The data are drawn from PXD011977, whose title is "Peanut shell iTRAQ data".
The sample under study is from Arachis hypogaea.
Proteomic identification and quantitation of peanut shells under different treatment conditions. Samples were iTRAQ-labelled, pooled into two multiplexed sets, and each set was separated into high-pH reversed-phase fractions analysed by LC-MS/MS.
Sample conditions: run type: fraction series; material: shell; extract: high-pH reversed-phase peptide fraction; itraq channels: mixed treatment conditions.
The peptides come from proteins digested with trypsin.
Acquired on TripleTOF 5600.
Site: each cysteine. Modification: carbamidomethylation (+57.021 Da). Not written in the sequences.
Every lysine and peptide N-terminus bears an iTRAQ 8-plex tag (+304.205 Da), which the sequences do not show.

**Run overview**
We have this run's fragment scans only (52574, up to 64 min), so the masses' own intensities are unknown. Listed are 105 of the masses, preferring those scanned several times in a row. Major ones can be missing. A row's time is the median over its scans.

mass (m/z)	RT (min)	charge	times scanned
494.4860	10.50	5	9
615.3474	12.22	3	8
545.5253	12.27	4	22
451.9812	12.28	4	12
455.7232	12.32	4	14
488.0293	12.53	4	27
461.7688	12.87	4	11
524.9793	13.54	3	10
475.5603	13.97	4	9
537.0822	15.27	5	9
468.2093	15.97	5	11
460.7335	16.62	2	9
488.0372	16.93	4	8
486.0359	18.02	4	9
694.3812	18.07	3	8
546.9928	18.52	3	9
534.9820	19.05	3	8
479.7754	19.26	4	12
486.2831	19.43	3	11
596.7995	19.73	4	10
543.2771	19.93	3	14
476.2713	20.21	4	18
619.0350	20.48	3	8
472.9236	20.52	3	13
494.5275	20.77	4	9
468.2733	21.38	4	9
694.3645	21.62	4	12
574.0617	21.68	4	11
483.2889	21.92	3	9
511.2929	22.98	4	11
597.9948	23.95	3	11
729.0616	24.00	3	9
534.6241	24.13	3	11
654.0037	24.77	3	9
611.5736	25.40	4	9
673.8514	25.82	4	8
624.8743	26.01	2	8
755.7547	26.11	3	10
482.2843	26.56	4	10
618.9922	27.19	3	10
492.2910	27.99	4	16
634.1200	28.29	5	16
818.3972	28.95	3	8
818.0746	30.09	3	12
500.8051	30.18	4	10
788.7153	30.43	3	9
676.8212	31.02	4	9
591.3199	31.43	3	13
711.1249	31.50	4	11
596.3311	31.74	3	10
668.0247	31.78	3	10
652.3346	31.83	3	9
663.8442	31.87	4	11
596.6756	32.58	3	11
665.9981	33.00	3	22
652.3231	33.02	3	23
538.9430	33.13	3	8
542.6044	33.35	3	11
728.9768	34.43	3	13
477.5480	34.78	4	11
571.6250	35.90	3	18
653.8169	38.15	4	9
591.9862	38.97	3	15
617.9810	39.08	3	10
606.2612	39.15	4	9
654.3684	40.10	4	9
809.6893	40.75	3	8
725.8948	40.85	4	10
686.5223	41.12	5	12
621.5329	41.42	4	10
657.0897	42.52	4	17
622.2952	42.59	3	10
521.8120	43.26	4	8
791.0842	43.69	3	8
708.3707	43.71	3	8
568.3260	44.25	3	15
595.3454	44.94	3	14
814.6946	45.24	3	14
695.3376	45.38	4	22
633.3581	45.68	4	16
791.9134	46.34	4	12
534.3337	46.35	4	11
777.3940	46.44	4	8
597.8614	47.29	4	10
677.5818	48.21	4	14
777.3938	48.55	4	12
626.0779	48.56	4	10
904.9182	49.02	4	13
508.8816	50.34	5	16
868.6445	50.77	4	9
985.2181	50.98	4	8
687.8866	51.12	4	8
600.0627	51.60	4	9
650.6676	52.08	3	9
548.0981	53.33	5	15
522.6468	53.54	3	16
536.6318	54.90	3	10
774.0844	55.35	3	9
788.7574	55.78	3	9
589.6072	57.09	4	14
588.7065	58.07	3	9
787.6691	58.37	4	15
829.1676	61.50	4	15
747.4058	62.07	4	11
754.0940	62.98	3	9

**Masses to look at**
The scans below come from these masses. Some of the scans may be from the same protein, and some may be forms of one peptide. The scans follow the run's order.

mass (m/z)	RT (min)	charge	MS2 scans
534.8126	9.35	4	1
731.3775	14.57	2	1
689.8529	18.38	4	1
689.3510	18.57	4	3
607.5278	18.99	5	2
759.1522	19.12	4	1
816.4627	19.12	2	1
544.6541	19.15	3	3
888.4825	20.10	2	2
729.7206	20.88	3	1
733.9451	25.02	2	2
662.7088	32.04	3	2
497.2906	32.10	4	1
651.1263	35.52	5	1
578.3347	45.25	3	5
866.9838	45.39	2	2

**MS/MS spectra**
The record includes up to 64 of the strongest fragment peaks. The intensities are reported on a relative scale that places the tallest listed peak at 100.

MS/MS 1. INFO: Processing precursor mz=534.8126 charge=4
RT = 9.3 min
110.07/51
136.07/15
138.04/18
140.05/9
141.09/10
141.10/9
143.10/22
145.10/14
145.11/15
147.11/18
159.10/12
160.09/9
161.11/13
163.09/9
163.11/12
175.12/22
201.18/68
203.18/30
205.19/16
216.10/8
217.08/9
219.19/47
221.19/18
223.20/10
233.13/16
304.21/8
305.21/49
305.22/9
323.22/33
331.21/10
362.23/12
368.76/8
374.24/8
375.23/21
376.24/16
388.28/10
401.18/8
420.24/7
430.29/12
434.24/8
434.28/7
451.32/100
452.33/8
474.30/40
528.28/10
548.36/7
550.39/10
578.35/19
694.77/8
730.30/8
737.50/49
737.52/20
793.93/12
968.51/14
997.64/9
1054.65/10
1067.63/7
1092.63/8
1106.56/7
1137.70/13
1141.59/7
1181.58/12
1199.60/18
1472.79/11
Peptide: KPYGTMEGNVK 0.99
Source protein: PPIase cyclophilin-type domain-containing protein (Ahy_A03g014831, A0A445DYP3)
Explained peaks: 451.32 y1 | 550.39 y2 | 737.52 b1 | 997.64 b3 | 1054.65 b4 | 578.35 b5^2 | 1472.79 b8 | 793.93 b9^2 | 434.28 y1-NH3 | 1137.70 b5-H2O

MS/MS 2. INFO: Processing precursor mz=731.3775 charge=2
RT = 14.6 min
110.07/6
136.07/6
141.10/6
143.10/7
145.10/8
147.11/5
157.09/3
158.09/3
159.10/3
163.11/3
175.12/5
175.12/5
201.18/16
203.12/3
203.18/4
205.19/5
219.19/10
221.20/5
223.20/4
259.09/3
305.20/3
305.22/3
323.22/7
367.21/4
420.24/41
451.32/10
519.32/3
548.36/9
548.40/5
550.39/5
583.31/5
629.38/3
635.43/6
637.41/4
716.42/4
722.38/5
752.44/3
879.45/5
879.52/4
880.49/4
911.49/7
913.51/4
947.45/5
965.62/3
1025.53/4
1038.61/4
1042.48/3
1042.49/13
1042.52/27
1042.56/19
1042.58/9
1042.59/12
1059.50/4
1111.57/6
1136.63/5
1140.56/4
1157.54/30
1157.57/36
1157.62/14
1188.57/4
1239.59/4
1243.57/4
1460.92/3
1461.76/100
Peptide: N(+0.98)YYSNLQVR 0.99
Source protein: Peroxidase (Ahy_A04g020871, A0A445DIR8)
Explained peaks: 175.12 y1 | 629.38 y5 | 716.42 y6 | 879.45 y7 | 1042.52 y8 | 420.24 b1 | 583.31 b2 | 947.45 b5 | 1188.57 b7 | 158.09 y1-NH3 | 1042.49 b6-H2O | 722.38 precursor-H2O^2 | 1461.76 precursor | 136.07 imm(Y)

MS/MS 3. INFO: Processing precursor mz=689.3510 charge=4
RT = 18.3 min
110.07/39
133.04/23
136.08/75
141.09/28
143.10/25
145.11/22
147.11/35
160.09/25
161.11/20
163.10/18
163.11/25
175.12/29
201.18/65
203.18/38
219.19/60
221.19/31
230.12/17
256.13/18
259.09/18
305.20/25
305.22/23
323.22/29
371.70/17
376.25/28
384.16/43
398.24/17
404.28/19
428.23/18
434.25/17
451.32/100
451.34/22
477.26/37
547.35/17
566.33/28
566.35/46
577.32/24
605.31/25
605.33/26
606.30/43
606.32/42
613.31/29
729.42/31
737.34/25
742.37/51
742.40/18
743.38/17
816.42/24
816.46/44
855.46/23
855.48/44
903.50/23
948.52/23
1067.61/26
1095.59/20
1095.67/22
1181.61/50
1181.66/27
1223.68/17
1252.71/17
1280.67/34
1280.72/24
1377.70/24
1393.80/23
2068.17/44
Peptide: GDQHLPTGAVIPGNNYSYDK 0.99
Source protein: 1,4-alpha-glucan-branching enzyme 1, chloroplastic/amyloplastic (Ahy_A06g028110, A0A445CQC8)
Explained peaks: 451.32 y1 | 566.35 y2 | 729.42 y3 | 477.26 b2 | 605.31 b3 | 742.37 b4 | 371.70 b4^2 | 855.46 b5 | 428.23 b5^2 | 1181.61 b9 | 1280.67 b10 | 1393.80 b11 | 577.32 a3 | 1377.70 precursor^2 | 256.13 internal PTG | 110.07 imm(H) | 136.08 imm(Y)

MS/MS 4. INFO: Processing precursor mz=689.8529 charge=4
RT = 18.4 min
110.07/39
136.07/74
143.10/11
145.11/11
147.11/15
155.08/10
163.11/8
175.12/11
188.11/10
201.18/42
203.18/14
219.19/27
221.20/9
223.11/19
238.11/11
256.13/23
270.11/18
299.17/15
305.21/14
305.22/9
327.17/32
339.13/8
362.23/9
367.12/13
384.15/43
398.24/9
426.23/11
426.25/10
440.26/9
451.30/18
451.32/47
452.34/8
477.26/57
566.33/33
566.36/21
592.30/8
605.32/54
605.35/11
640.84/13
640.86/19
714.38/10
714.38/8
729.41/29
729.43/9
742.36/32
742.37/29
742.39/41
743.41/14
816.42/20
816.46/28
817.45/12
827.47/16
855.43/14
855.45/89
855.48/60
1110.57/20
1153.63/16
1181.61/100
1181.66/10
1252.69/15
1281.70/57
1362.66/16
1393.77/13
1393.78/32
Peptide: GDQHLPTGAVIPGN(+0.98)NYSYDK via the M+1 peak 0.45; alternatively GDQHLPTGAVIPGNN(+0.98)YSYDK via the M+1 peak 0.35; alternatively GDQHLPTGAVIPGN(+0.98)N(+0.98)YSYDK 0.10
Source protein: 1,4-alpha-glucan-branching enzyme 1, chloroplastic/amyloplastic (Ahy_A06g028110, A0A445CQC8)
Explained peaks (top candidate): 451.32 y1 | 566.33 y2 | 729.41 y3 | 1362.66 y9 | 362.23 b1 | 477.26 b2 | 605.32 b3 | 742.37 b4 | 855.45 b5 | 1110.57 b8 | 1181.61 b9 | 640.84 b10^2 | 1393.78 b11 | 714.38 a4 | 827.47 a5 | 1153.63 a9 | 256.13 internal PTG | 270.11 internal PGN(+0.98) | 384.15 internal PGN(+0.98)N | 110.07 imm(H) | 136.07 imm(Y)

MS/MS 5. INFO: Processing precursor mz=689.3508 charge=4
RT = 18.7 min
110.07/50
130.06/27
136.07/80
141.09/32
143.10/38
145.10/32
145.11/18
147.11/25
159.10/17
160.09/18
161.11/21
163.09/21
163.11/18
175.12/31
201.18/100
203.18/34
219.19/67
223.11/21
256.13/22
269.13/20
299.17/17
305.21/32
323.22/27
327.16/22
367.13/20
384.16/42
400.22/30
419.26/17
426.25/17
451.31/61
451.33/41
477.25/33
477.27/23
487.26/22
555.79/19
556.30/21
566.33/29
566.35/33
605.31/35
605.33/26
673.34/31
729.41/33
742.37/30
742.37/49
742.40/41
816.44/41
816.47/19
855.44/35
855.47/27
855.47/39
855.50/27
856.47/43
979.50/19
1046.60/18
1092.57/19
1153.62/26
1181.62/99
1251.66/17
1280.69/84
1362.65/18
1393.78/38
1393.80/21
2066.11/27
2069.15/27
Same precursor as scan 3 and at about the same time. Recurring here: scan 3's b4, b5, b9, b10, b11, y1, y2 and y3.
Peptide: GDQHLPTGAVIPGNNYSYDK 0.99
Source protein: 1,4-alpha-glucan-branching enzyme 1, chloroplastic/amyloplastic (Ahy_A06g028110, A0A445CQC8)
Explained peaks: 451.31 y1 | 566.35 y2 | 729.41 y3 | 816.44 y4 | 979.50 y5 | 477.27 b2 | 605.31 b3 | 742.37 b4 | 855.47 b5 | 555.79 b8^2 | 1181.62 b9 | 1280.69 b10 | 1393.78 b11 | 1092.57 b8-H2O | 1153.62 a9 | 136.07 imm(Y)

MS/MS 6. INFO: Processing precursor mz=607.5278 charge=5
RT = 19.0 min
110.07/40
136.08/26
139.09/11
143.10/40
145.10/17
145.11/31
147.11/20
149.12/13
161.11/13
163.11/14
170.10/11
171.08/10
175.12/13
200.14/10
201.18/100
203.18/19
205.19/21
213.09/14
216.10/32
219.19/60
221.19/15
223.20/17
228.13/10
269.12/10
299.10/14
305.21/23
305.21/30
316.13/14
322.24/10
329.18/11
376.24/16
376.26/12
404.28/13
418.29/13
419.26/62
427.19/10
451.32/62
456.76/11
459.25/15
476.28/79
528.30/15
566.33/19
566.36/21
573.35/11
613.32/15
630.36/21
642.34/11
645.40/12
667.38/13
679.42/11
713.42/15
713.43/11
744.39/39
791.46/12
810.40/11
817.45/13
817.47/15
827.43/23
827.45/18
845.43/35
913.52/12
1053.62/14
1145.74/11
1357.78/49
Peptide: NGPGNTLTNLDSSTPDKFDK 0.90
Source protein: Peroxidase (Ahy_A04g020871, A0A445DIR8)
Explained peaks: 451.32 y1 | 713.42 y3 | 573.35 y4^2 | 1357.78 y6 | 419.26 b1 | 476.28 b2 | 630.36 b4 | 744.39 b5 | 845.43 b6 | 459.25 b2-NH3 | 613.32 b4-NH3 | 827.43 b6-H2O | 817.45 a6 | 269.12 internal PGN | 329.18 internal NTL | 305.21 whole tag

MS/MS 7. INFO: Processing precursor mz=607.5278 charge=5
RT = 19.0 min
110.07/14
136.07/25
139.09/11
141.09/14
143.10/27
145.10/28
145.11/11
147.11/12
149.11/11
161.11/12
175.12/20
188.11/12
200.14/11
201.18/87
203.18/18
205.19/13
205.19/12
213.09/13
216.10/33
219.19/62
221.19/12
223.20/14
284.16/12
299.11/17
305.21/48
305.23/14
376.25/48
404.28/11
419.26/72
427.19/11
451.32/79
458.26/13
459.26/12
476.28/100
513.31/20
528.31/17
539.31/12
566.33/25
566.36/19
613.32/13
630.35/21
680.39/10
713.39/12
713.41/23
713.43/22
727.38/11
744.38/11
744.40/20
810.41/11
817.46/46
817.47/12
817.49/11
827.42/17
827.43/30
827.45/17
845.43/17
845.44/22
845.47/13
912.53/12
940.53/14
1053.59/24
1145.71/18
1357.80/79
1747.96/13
Same precursor as scan 6 and at about the same time. Recurring here: that scan's b1, b2, b4, b5, b6, y1, y3 and y6.
Peptide: NGPGNTLTNLDSSTPDKFDK 0.99
Source protein: Peroxidase (Ahy_A04g020871, A0A445DIR8)
Explained peaks: 451.32 y1 | 713.41 y3 | 1145.71 y4 | 1357.80 y6 | 1747.96 y10 | 419.26 b1 | 476.28 b2 | 630.35 b4 | 744.40 b5 | 845.44 b6 | 458.26 b2-H2O | 459.26 b2-NH3 | 613.32 b4-NH3 | 827.43 b6-H2O | 940.53 b7-H2O

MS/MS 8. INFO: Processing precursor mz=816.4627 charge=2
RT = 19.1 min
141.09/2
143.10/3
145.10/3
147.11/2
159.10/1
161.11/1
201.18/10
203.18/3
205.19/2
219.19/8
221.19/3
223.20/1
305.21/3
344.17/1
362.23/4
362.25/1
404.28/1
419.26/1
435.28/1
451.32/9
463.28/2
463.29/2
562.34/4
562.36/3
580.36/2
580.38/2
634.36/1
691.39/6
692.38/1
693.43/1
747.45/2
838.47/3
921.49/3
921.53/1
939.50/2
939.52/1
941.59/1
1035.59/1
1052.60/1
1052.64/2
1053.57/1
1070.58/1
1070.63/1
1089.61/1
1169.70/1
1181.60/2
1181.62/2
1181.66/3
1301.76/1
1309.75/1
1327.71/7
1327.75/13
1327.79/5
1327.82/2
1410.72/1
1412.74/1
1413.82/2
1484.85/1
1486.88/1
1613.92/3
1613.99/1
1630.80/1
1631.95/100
Peptide: GTVEFTIEK 0.99
Source protein: PPIase cyclophilin-type domain-containing protein (Ahy_A03g014831, A0A445DYP3)
Explained peaks: 451.32 y1 | 580.36 y2 | 693.43 y3 | 1070.58 y6 | 362.23 b1 | 463.28 b2 | 562.34 b3 | 691.39 b4 | 838.47 b5 | 939.50 b6 | 1052.60 b7 | 1181.62 b8 | 1053.57 y6-NH3 | 921.49 b6-H2O | 435.28 a2 | 305.21 whole tag

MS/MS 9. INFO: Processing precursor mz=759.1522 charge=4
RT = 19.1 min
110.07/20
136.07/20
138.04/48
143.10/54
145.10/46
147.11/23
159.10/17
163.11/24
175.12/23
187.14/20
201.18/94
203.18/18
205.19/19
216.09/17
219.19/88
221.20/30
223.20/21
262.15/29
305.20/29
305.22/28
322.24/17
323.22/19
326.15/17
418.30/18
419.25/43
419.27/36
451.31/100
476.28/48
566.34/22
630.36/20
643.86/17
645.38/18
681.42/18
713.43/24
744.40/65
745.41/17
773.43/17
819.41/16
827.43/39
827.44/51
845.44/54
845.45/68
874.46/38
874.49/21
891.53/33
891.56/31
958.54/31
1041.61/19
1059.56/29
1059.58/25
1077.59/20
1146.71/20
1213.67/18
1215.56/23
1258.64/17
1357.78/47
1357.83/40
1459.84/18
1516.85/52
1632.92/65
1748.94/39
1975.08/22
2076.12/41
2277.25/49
Same neutral mass as scan 6, at another charge and at about the same time. Shared peaks include that scan's b1, b2, b4, b5, b6, y1, y3 and y6.
Peptide: NGPGNTLTNLDSSTPDKFDK 0.99
Source protein: Peroxidase (Ahy_A04g020871, A0A445DIR8)
Explained peaks: 451.31 y1 | 566.34 y2 | 713.43 y3 | 1357.78 y6 | 773.43 y8^2 | 1632.92 y9 | 874.46 y10^2 | 1975.08 y12 | 2076.12 y13 | 419.25 b1 | 476.28 b2 | 630.36 b4 | 744.40 b5 | 845.44 b6 | 958.54 b7 | 1059.58 b8 | 827.43 b6-H2O | 326.15 internal GPGN

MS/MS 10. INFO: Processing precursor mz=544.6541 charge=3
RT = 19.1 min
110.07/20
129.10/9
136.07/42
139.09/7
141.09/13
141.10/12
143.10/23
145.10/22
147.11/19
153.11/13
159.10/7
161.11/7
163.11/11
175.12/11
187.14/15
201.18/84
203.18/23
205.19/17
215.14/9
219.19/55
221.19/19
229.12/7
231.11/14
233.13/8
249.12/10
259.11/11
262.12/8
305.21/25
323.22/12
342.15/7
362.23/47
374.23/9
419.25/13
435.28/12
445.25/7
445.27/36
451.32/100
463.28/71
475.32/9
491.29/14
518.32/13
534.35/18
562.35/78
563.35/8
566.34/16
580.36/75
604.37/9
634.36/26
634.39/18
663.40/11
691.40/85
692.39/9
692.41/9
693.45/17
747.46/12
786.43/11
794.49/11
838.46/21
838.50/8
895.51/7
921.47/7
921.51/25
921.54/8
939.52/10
Same neutral mass as scan 8, at another charge and at about the same time. The peaks in common include scan 8's b1, b2, b3, b4, b5, y1 and y2.
Peptide: GTVEFTIEK 0.99
Source protein: PPIase cyclophilin-type domain-containing protein (Ahy_A03g014831, A0A445DYP3)
Explained peaks: 451.32 y1 | 580.36 y2 | 693.45 y3 | 794.49 y4 | 362.23 b1 | 463.28 b2 | 562.35 b3 | 691.40 b4 | 838.46 b5 | 939.52 b6 | 563.35 y2-NH3 | 445.27 b2-H2O | 921.51 b6-H2O | 435.28 a2 | 534.35 a3 | 187.14 internal TI-CO | 215.14 internal TI | 231.11 internal FT-H2O | 249.12 internal FT | 305.21 whole tag

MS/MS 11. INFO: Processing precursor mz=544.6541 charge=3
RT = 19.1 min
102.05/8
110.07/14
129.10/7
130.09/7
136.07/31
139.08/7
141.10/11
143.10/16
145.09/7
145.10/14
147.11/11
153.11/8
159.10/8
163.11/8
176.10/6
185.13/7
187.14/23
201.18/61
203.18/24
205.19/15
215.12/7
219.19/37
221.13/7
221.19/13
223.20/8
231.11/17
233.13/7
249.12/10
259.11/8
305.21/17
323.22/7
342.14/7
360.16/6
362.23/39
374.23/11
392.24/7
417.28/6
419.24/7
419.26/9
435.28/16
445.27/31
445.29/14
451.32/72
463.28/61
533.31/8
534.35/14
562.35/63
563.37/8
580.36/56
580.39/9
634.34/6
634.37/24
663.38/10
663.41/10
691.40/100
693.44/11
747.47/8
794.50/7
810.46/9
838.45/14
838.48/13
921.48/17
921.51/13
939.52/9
Same precursor as scan 10 and at about the same time. Shared peaks include that scan's b3, b4, b5, b6, y1, y2, y3 and y4.
Peptide: GTVEFTIEK 0.99
Source protein: PPIase cyclophilin-type domain-containing protein (Ahy_A03g014831, A0A445DYP3)
Explained peaks: 451.32 y1 | 580.36 y2 | 693.44 y3 | 794.50 y4 | 362.23 b1 | 463.28 b2 | 562.35 b3 | 691.40 b4 | 838.45 b5 | 939.52 b6 | 445.27 b2-H2O | 921.51 b6-H2O | 435.28 a2 | 534.35 a3 | 810.46 a5 | 221.13 internal FT-CO | 231.11 internal FT-H2O | 249.12 internal FT

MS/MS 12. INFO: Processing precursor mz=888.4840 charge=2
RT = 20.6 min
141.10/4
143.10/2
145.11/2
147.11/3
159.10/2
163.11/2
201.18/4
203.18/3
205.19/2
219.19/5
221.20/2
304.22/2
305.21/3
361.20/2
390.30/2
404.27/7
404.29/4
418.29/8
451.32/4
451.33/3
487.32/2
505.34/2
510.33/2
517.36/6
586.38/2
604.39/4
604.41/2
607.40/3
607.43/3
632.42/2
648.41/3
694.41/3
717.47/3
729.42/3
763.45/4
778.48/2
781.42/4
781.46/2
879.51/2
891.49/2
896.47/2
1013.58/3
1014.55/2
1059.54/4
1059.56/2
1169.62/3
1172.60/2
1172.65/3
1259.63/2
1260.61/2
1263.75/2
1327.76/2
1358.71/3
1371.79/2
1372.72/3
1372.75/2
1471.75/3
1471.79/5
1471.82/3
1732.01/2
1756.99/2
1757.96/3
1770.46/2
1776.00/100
Peptide: LVMDGAYDGVK 0.90
Source protein: PPIase cyclophilin-type domain-containing protein (Ahy_A03g014831, A0A445DYP3)
Explained peaks: 451.32 y1 | 607.40 y3 | 1259.63 y9 | 1358.71 y10 | 418.29 b1 | 517.36 b2 | 648.41 b3 | 891.49 b6 | 390.30 a1 | 305.21 whole tag

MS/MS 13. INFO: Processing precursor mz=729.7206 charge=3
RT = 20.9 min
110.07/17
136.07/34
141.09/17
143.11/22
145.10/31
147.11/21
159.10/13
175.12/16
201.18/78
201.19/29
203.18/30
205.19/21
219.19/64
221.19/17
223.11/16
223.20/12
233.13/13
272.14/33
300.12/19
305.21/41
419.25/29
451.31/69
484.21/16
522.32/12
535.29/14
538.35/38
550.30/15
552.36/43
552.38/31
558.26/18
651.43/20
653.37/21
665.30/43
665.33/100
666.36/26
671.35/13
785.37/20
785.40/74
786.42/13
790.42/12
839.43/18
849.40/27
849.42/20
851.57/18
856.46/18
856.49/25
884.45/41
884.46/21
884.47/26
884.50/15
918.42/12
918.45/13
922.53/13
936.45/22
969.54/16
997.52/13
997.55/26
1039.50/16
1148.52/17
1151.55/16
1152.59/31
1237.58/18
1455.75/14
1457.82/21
Peptide: NMDPSSETAVSLVTK 0.99
Source protein: Methyltransferase (Ahy_Scaffold1g107339, A0A444WVK0)
Explained peaks: 451.31 y1 | 552.36 y2 | 651.43 y3 | 419.25 b1 | 550.30 b2 | 665.33 b3 | 849.40 b5 | 936.45 b6 | 1237.58 b9 | 918.42 b6-H2O | 1148.52 b8-H2O | 300.12 internal DPS | 305.21 whole tag

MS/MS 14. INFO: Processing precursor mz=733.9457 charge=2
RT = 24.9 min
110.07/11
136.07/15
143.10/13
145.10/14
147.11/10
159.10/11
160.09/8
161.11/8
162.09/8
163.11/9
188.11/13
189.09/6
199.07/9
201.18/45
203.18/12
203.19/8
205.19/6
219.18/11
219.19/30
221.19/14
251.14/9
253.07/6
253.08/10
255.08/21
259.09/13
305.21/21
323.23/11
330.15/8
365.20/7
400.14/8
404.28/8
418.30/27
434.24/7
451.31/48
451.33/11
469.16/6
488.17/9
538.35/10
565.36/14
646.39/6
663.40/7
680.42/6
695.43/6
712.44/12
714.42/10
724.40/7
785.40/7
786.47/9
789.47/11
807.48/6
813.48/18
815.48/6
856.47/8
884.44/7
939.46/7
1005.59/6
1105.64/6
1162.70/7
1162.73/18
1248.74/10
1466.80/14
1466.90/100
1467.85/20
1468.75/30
Peptide: LLEEINK 0.85
Source protein: 1,4-alpha-glucan-branching enzyme 1, chloroplastic/amyloplastic (Ahy_A06g028110, A0A445CQC8)
Explained peaks: 451.31 y1 | 565.36 y2 | 807.48 y4 | 418.30 b1 | 789.47 b4 | 305.21 whole tag

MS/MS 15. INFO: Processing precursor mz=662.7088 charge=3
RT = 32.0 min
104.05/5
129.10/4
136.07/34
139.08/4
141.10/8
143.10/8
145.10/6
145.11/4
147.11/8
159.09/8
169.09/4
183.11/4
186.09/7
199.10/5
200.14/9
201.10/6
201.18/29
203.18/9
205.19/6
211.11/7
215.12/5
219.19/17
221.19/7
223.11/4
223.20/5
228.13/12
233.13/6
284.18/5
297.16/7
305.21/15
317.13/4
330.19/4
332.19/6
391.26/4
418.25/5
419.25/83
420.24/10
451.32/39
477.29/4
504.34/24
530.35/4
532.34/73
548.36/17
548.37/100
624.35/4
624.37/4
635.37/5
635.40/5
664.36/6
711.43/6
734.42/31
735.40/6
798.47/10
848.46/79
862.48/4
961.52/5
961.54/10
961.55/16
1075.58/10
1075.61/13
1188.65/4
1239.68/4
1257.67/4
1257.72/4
Peptide: NIMANLNLSYPK 0.99
Source protein: persulfide dioxygenase (Ahy_A07g037014, A0A445CHM7)
Explained peaks: 451.32 y1 | 548.37 y2 | 711.43 y3 | 798.47 y4 | 419.25 b1 | 532.34 b2 | 734.42 b4 | 848.46 b5 | 961.54 b6 | 1075.58 b7 | 1188.65 b8 | 391.26 a1 | 504.34 a2 | 186.09 internal AN | 200.14 internal NL-CO | 228.13 internal NL | 317.13 internal MAN | 104.05 imm(M) | 136.07 imm(Y) | 305.21 whole tag

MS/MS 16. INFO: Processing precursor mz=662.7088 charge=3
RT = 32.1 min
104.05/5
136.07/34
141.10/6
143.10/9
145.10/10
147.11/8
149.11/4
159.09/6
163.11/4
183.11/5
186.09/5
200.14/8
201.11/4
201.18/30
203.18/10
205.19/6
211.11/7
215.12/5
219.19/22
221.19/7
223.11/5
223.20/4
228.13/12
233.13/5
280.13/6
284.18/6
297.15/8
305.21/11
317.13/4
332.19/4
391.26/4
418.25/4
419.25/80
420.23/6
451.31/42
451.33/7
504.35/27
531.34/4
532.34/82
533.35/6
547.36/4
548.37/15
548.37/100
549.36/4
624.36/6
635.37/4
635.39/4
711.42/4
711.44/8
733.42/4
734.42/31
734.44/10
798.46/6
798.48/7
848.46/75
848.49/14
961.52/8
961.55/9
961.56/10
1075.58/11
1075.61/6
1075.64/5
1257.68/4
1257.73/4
The same precursor as scan 15 and at about the same time. Recurring here: that scan's b2, b4, b5, b6, b7, y1, y2 and y3.
Peptide: NIMANLNLSYPK 0.99
Source protein: persulfide dioxygenase (Ahy_A07g037014, A0A445CHM7)
Explained peaks: 451.31 y1 | 548.37 y2 | 711.44 y3 | 798.46 y4 | 419.25 b1 | 532.34 b2 | 734.42 b4 | 848.46 b5 | 961.55 b6 | 1075.58 b7 | 531.34 y2-NH3 | 1257.68 b9-H2O | 391.26 a1 | 504.35 a2 | 635.39 a3 | 186.09 internal AN | 200.14 internal NL-CO | 228.13 internal NL | 317.13 internal MAN | 104.05 imm(M) | 136.07 imm(Y)

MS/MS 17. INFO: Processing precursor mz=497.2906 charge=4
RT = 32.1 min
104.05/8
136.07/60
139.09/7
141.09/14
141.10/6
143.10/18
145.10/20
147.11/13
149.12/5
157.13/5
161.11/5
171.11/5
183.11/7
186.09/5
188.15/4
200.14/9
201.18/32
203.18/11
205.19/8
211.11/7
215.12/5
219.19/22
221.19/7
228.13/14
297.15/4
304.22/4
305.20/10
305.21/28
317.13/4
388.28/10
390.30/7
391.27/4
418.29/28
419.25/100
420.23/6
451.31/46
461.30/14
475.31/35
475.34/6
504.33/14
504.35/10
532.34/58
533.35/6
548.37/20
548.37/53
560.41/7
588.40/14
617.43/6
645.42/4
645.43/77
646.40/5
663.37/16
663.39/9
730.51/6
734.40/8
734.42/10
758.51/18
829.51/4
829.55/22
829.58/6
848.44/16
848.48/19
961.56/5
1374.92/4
The same neutral mass as scan 15, in a different charge state and at about the same time. The peaks in common include that scan's b1, b2, b4, b6, y1 and y2.
Peptide: NIMANLNLSYPK 0.99
Source protein: persulfide dioxygenase (Ahy_A07g037014, A0A445CHM7)
Explained peaks: 451.31 y1 | 548.37 y2 | 419.25 b1 | 532.34 b2 | 663.37 b3 | 734.42 b4 | 961.56 b6 | 391.27 a1 | 504.35 a2 | 317.13 internal MAN | 104.05 imm(M) | 136.07 imm(Y) | 305.21 whole tag

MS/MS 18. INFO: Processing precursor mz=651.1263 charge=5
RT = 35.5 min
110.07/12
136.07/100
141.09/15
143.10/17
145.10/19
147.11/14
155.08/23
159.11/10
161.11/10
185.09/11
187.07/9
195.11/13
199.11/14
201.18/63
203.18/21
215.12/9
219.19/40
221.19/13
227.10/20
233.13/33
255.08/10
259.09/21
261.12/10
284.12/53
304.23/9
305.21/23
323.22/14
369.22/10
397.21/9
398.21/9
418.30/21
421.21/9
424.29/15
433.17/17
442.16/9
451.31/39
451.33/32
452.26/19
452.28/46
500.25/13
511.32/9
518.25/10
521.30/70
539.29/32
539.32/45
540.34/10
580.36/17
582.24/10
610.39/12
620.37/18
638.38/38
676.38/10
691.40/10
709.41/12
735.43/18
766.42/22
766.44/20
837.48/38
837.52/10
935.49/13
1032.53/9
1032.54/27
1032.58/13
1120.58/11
Peptide: FSVQAPGEIPYN(+0.98)GIYYDPPEEEK 0.60; alternatively FSVQAPGEIPYNGIYYDPPEEEK via the M+1 peak 0.30
Source protein: 1,4-alpha-glucan-branching enzyme 1, chloroplastic/amyloplastic (Ahy_A06g028110, A0A445CQC8)
Explained peaks (top candidate): 451.31 y1 | 580.36 y2 | 709.41 y3 | 935.49 y5 | 1032.54 y6 | 452.28 b1 | 539.32 b2 | 638.38 b3 | 766.44 b4 | 837.48 b5 | 1120.58 b8 | 691.40 y3-H2O | 521.30 b2-H2O | 620.37 b3-H2O | 424.29 a1 | 511.32 a2 | 610.39 a3 | 397.21 internal PGEI | 433.17 internal PYN(+0.98)G | 582.24 internal PPEEE | 305.21 whole tag

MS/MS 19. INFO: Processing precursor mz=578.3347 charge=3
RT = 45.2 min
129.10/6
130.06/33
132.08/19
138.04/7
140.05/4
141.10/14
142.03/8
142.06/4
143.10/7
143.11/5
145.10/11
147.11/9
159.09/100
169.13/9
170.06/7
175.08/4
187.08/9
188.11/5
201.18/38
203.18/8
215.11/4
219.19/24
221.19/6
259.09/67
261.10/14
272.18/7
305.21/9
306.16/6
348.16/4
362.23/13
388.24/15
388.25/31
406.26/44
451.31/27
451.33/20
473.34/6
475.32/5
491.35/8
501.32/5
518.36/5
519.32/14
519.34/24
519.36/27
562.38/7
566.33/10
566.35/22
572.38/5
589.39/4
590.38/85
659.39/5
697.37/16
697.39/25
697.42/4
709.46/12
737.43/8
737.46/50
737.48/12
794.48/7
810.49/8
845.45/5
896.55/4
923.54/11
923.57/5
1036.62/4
Peptide: TIAFWLMDK 0.99
Source protein: 1,4-alpha-glucan-branching enzyme 1, chloroplastic/amyloplastic (Ahy_A06g028110, A0A445CQC8)
Explained peaks: 451.33 y1 | 566.35 y2 | 697.39 y3 | 810.49 y4 | 406.26 b1 | 519.34 b2 | 590.38 b3 | 737.46 b4 | 923.54 b5 | 1036.62 b6 | 572.38 b3-H2O | 491.35 a2 | 562.38 a3 | 709.46 a4 | 159.09 imm(W)

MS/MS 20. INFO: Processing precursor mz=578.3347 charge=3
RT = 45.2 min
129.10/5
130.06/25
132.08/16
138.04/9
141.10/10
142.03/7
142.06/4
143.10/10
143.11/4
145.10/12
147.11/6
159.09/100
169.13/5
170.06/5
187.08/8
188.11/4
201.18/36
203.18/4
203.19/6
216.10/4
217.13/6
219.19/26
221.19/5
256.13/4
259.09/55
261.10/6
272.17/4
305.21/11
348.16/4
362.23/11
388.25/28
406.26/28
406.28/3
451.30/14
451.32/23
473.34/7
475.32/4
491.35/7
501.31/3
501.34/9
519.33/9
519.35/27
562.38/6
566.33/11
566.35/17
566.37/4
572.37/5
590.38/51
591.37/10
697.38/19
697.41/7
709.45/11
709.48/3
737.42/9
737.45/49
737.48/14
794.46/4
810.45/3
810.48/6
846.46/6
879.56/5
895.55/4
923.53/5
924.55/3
Same precursor as scan 19 and at about the same time. The peaks in common include scan 19's b2, b3, b4, b5, y1, y2, y3 and y4.
Peptide: TIAFWLMDK 0.99
Source protein: 1,4-alpha-glucan-branching enzyme 1, chloroplastic/amyloplastic (Ahy_A06g028110, A0A445CQC8)
Explained peaks: 451.32 y1 | 566.35 y2 | 697.38 y3 | 810.48 y4 | 406.26 b1 | 519.35 b2 | 590.38 b3 | 737.45 b4 | 923.53 b5 | 501.34 b2-H2O | 572.37 b3-H2O | 491.35 a2 | 562.38 a3 | 159.09 imm(W)

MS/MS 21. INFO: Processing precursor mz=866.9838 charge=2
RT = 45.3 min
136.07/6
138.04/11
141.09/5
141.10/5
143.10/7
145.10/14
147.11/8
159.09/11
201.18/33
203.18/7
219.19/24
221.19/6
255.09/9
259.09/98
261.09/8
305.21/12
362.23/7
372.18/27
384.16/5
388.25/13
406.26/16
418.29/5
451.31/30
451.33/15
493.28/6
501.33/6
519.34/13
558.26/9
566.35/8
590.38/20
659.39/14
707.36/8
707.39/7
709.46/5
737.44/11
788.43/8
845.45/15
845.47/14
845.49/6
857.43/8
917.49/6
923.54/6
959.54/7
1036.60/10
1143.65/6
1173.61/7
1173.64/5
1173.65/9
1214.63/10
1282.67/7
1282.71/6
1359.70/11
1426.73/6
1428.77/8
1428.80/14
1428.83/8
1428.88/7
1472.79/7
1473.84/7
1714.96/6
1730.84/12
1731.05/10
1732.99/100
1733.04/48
Same neutral mass as scan 19, in a different charge state and at about the same time. Recurring here: scan 19's b1, b2, b3, b4, b5, b6 and y2.
Peptide: TIAFWLMDK 0.99
Source protein: 1,4-alpha-glucan-branching enzyme 1, chloroplastic/amyloplastic (Ahy_A06g028110, A0A445CQC8)
Explained peaks: 451.31 y1 | 566.35 y2 | 406.26 b1 | 519.34 b2 | 590.38 b3 | 737.44 b4 | 923.54 b5 | 1036.60 b6 | 1282.67 b8 | 501.33 b2-H2O | 709.46 a4 | 1732.99 precursor | 159.09 imm(W) | 305.21 whole tag

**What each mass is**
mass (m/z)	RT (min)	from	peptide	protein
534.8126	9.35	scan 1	KPYGTMEGNVK	PPIase cyclophilin-type domain-containing protein (A0A445DYP3)
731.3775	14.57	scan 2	N(+0.98)YYSNLQVR	Peroxidase (A0A445DIR8)
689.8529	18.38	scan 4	GDQHLPTGAVIPGN(+0.98)NYSYDK via the M+1 peak (uncertain)	1,4-alpha-glucan-branching enzyme 1, chloroplastic/amyloplastic (A0A445CQC8)
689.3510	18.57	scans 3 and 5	GDQHLPTGAVIPGNNYSYDK	1,4-alpha-glucan-branching enzyme 1, chloroplastic/amyloplastic (A0A445CQC8)
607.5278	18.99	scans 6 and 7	NGPGNTLTNLDSSTPDKFDK	Peroxidase (A0A445DIR8)
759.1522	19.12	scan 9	NGPGNTLTNLDSSTPDKFDK	Peroxidase (A0A445DIR8)
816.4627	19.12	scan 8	GTVEFTIEK	PPIase cyclophilin-type domain-containing protein (A0A445DYP3)
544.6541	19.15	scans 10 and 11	GTVEFTIEK	PPIase cyclophilin-type domain-containing protein (A0A445DYP3)
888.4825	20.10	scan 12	LVMDGAYDGVK	PPIase cyclophilin-type domain-containing protein (A0A445DYP3)
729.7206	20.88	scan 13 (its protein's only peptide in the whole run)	NMDPSSETAVSLVTK	Methyltransferase (A0A444WVK0) (rests on one peptide)
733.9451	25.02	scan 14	LLEEINK	1,4-alpha-glucan-branching enzyme 1, chloroplastic/amyloplastic (A0A445CQC8)
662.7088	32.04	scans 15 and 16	NIMANLNLSYPK	persulfide dioxygenase (A0A445CHM7)
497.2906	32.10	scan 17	NIMANLNLSYPK	persulfide dioxygenase (A0A445CHM7)
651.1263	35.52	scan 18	FSVQAPGEIPYN(+0.98)GIYYDPPEEEK (uncertain)	1,4-alpha-glucan-branching enzyme 1, chloroplastic/amyloplastic (A0A445CQC8)
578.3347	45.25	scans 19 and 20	TIAFWLMDK	1,4-alpha-glucan-branching enzyme 1, chloroplastic/amyloplastic (A0A445CQC8)
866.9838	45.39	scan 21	TIAFWLMDK	1,4-alpha-glucan-branching enzyme 1, chloroplastic/amyloplastic (A0A445CQC8)

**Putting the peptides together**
- Scans 1, 8, 10, 11 and 12: 3 peptides of PPIase cyclophilin-type domain-containing protein (Ahy_A03g014831, A0A445DYP3). These scans cover residues 171-181, 269-277 and 315-325 of its 462 residues.
- Scans 2, 6, 7 and 9: 2 peptides of Peroxidase (Ahy_A04g020871, A0A445DIR8). These scans cover residues 245-273 of its 358 residues.
- Scans 3, 4, 5, 14, 18, 19, 20 and 21: 4 peptides of 1,4-alpha-glucan-branching enzyme 1, chloroplastic/amyloplastic (Ahy_A06g028110, A0A445CQC8). These scans cover residues 193-199, 299-321, 626-634 and 691-710 of its 896 residues.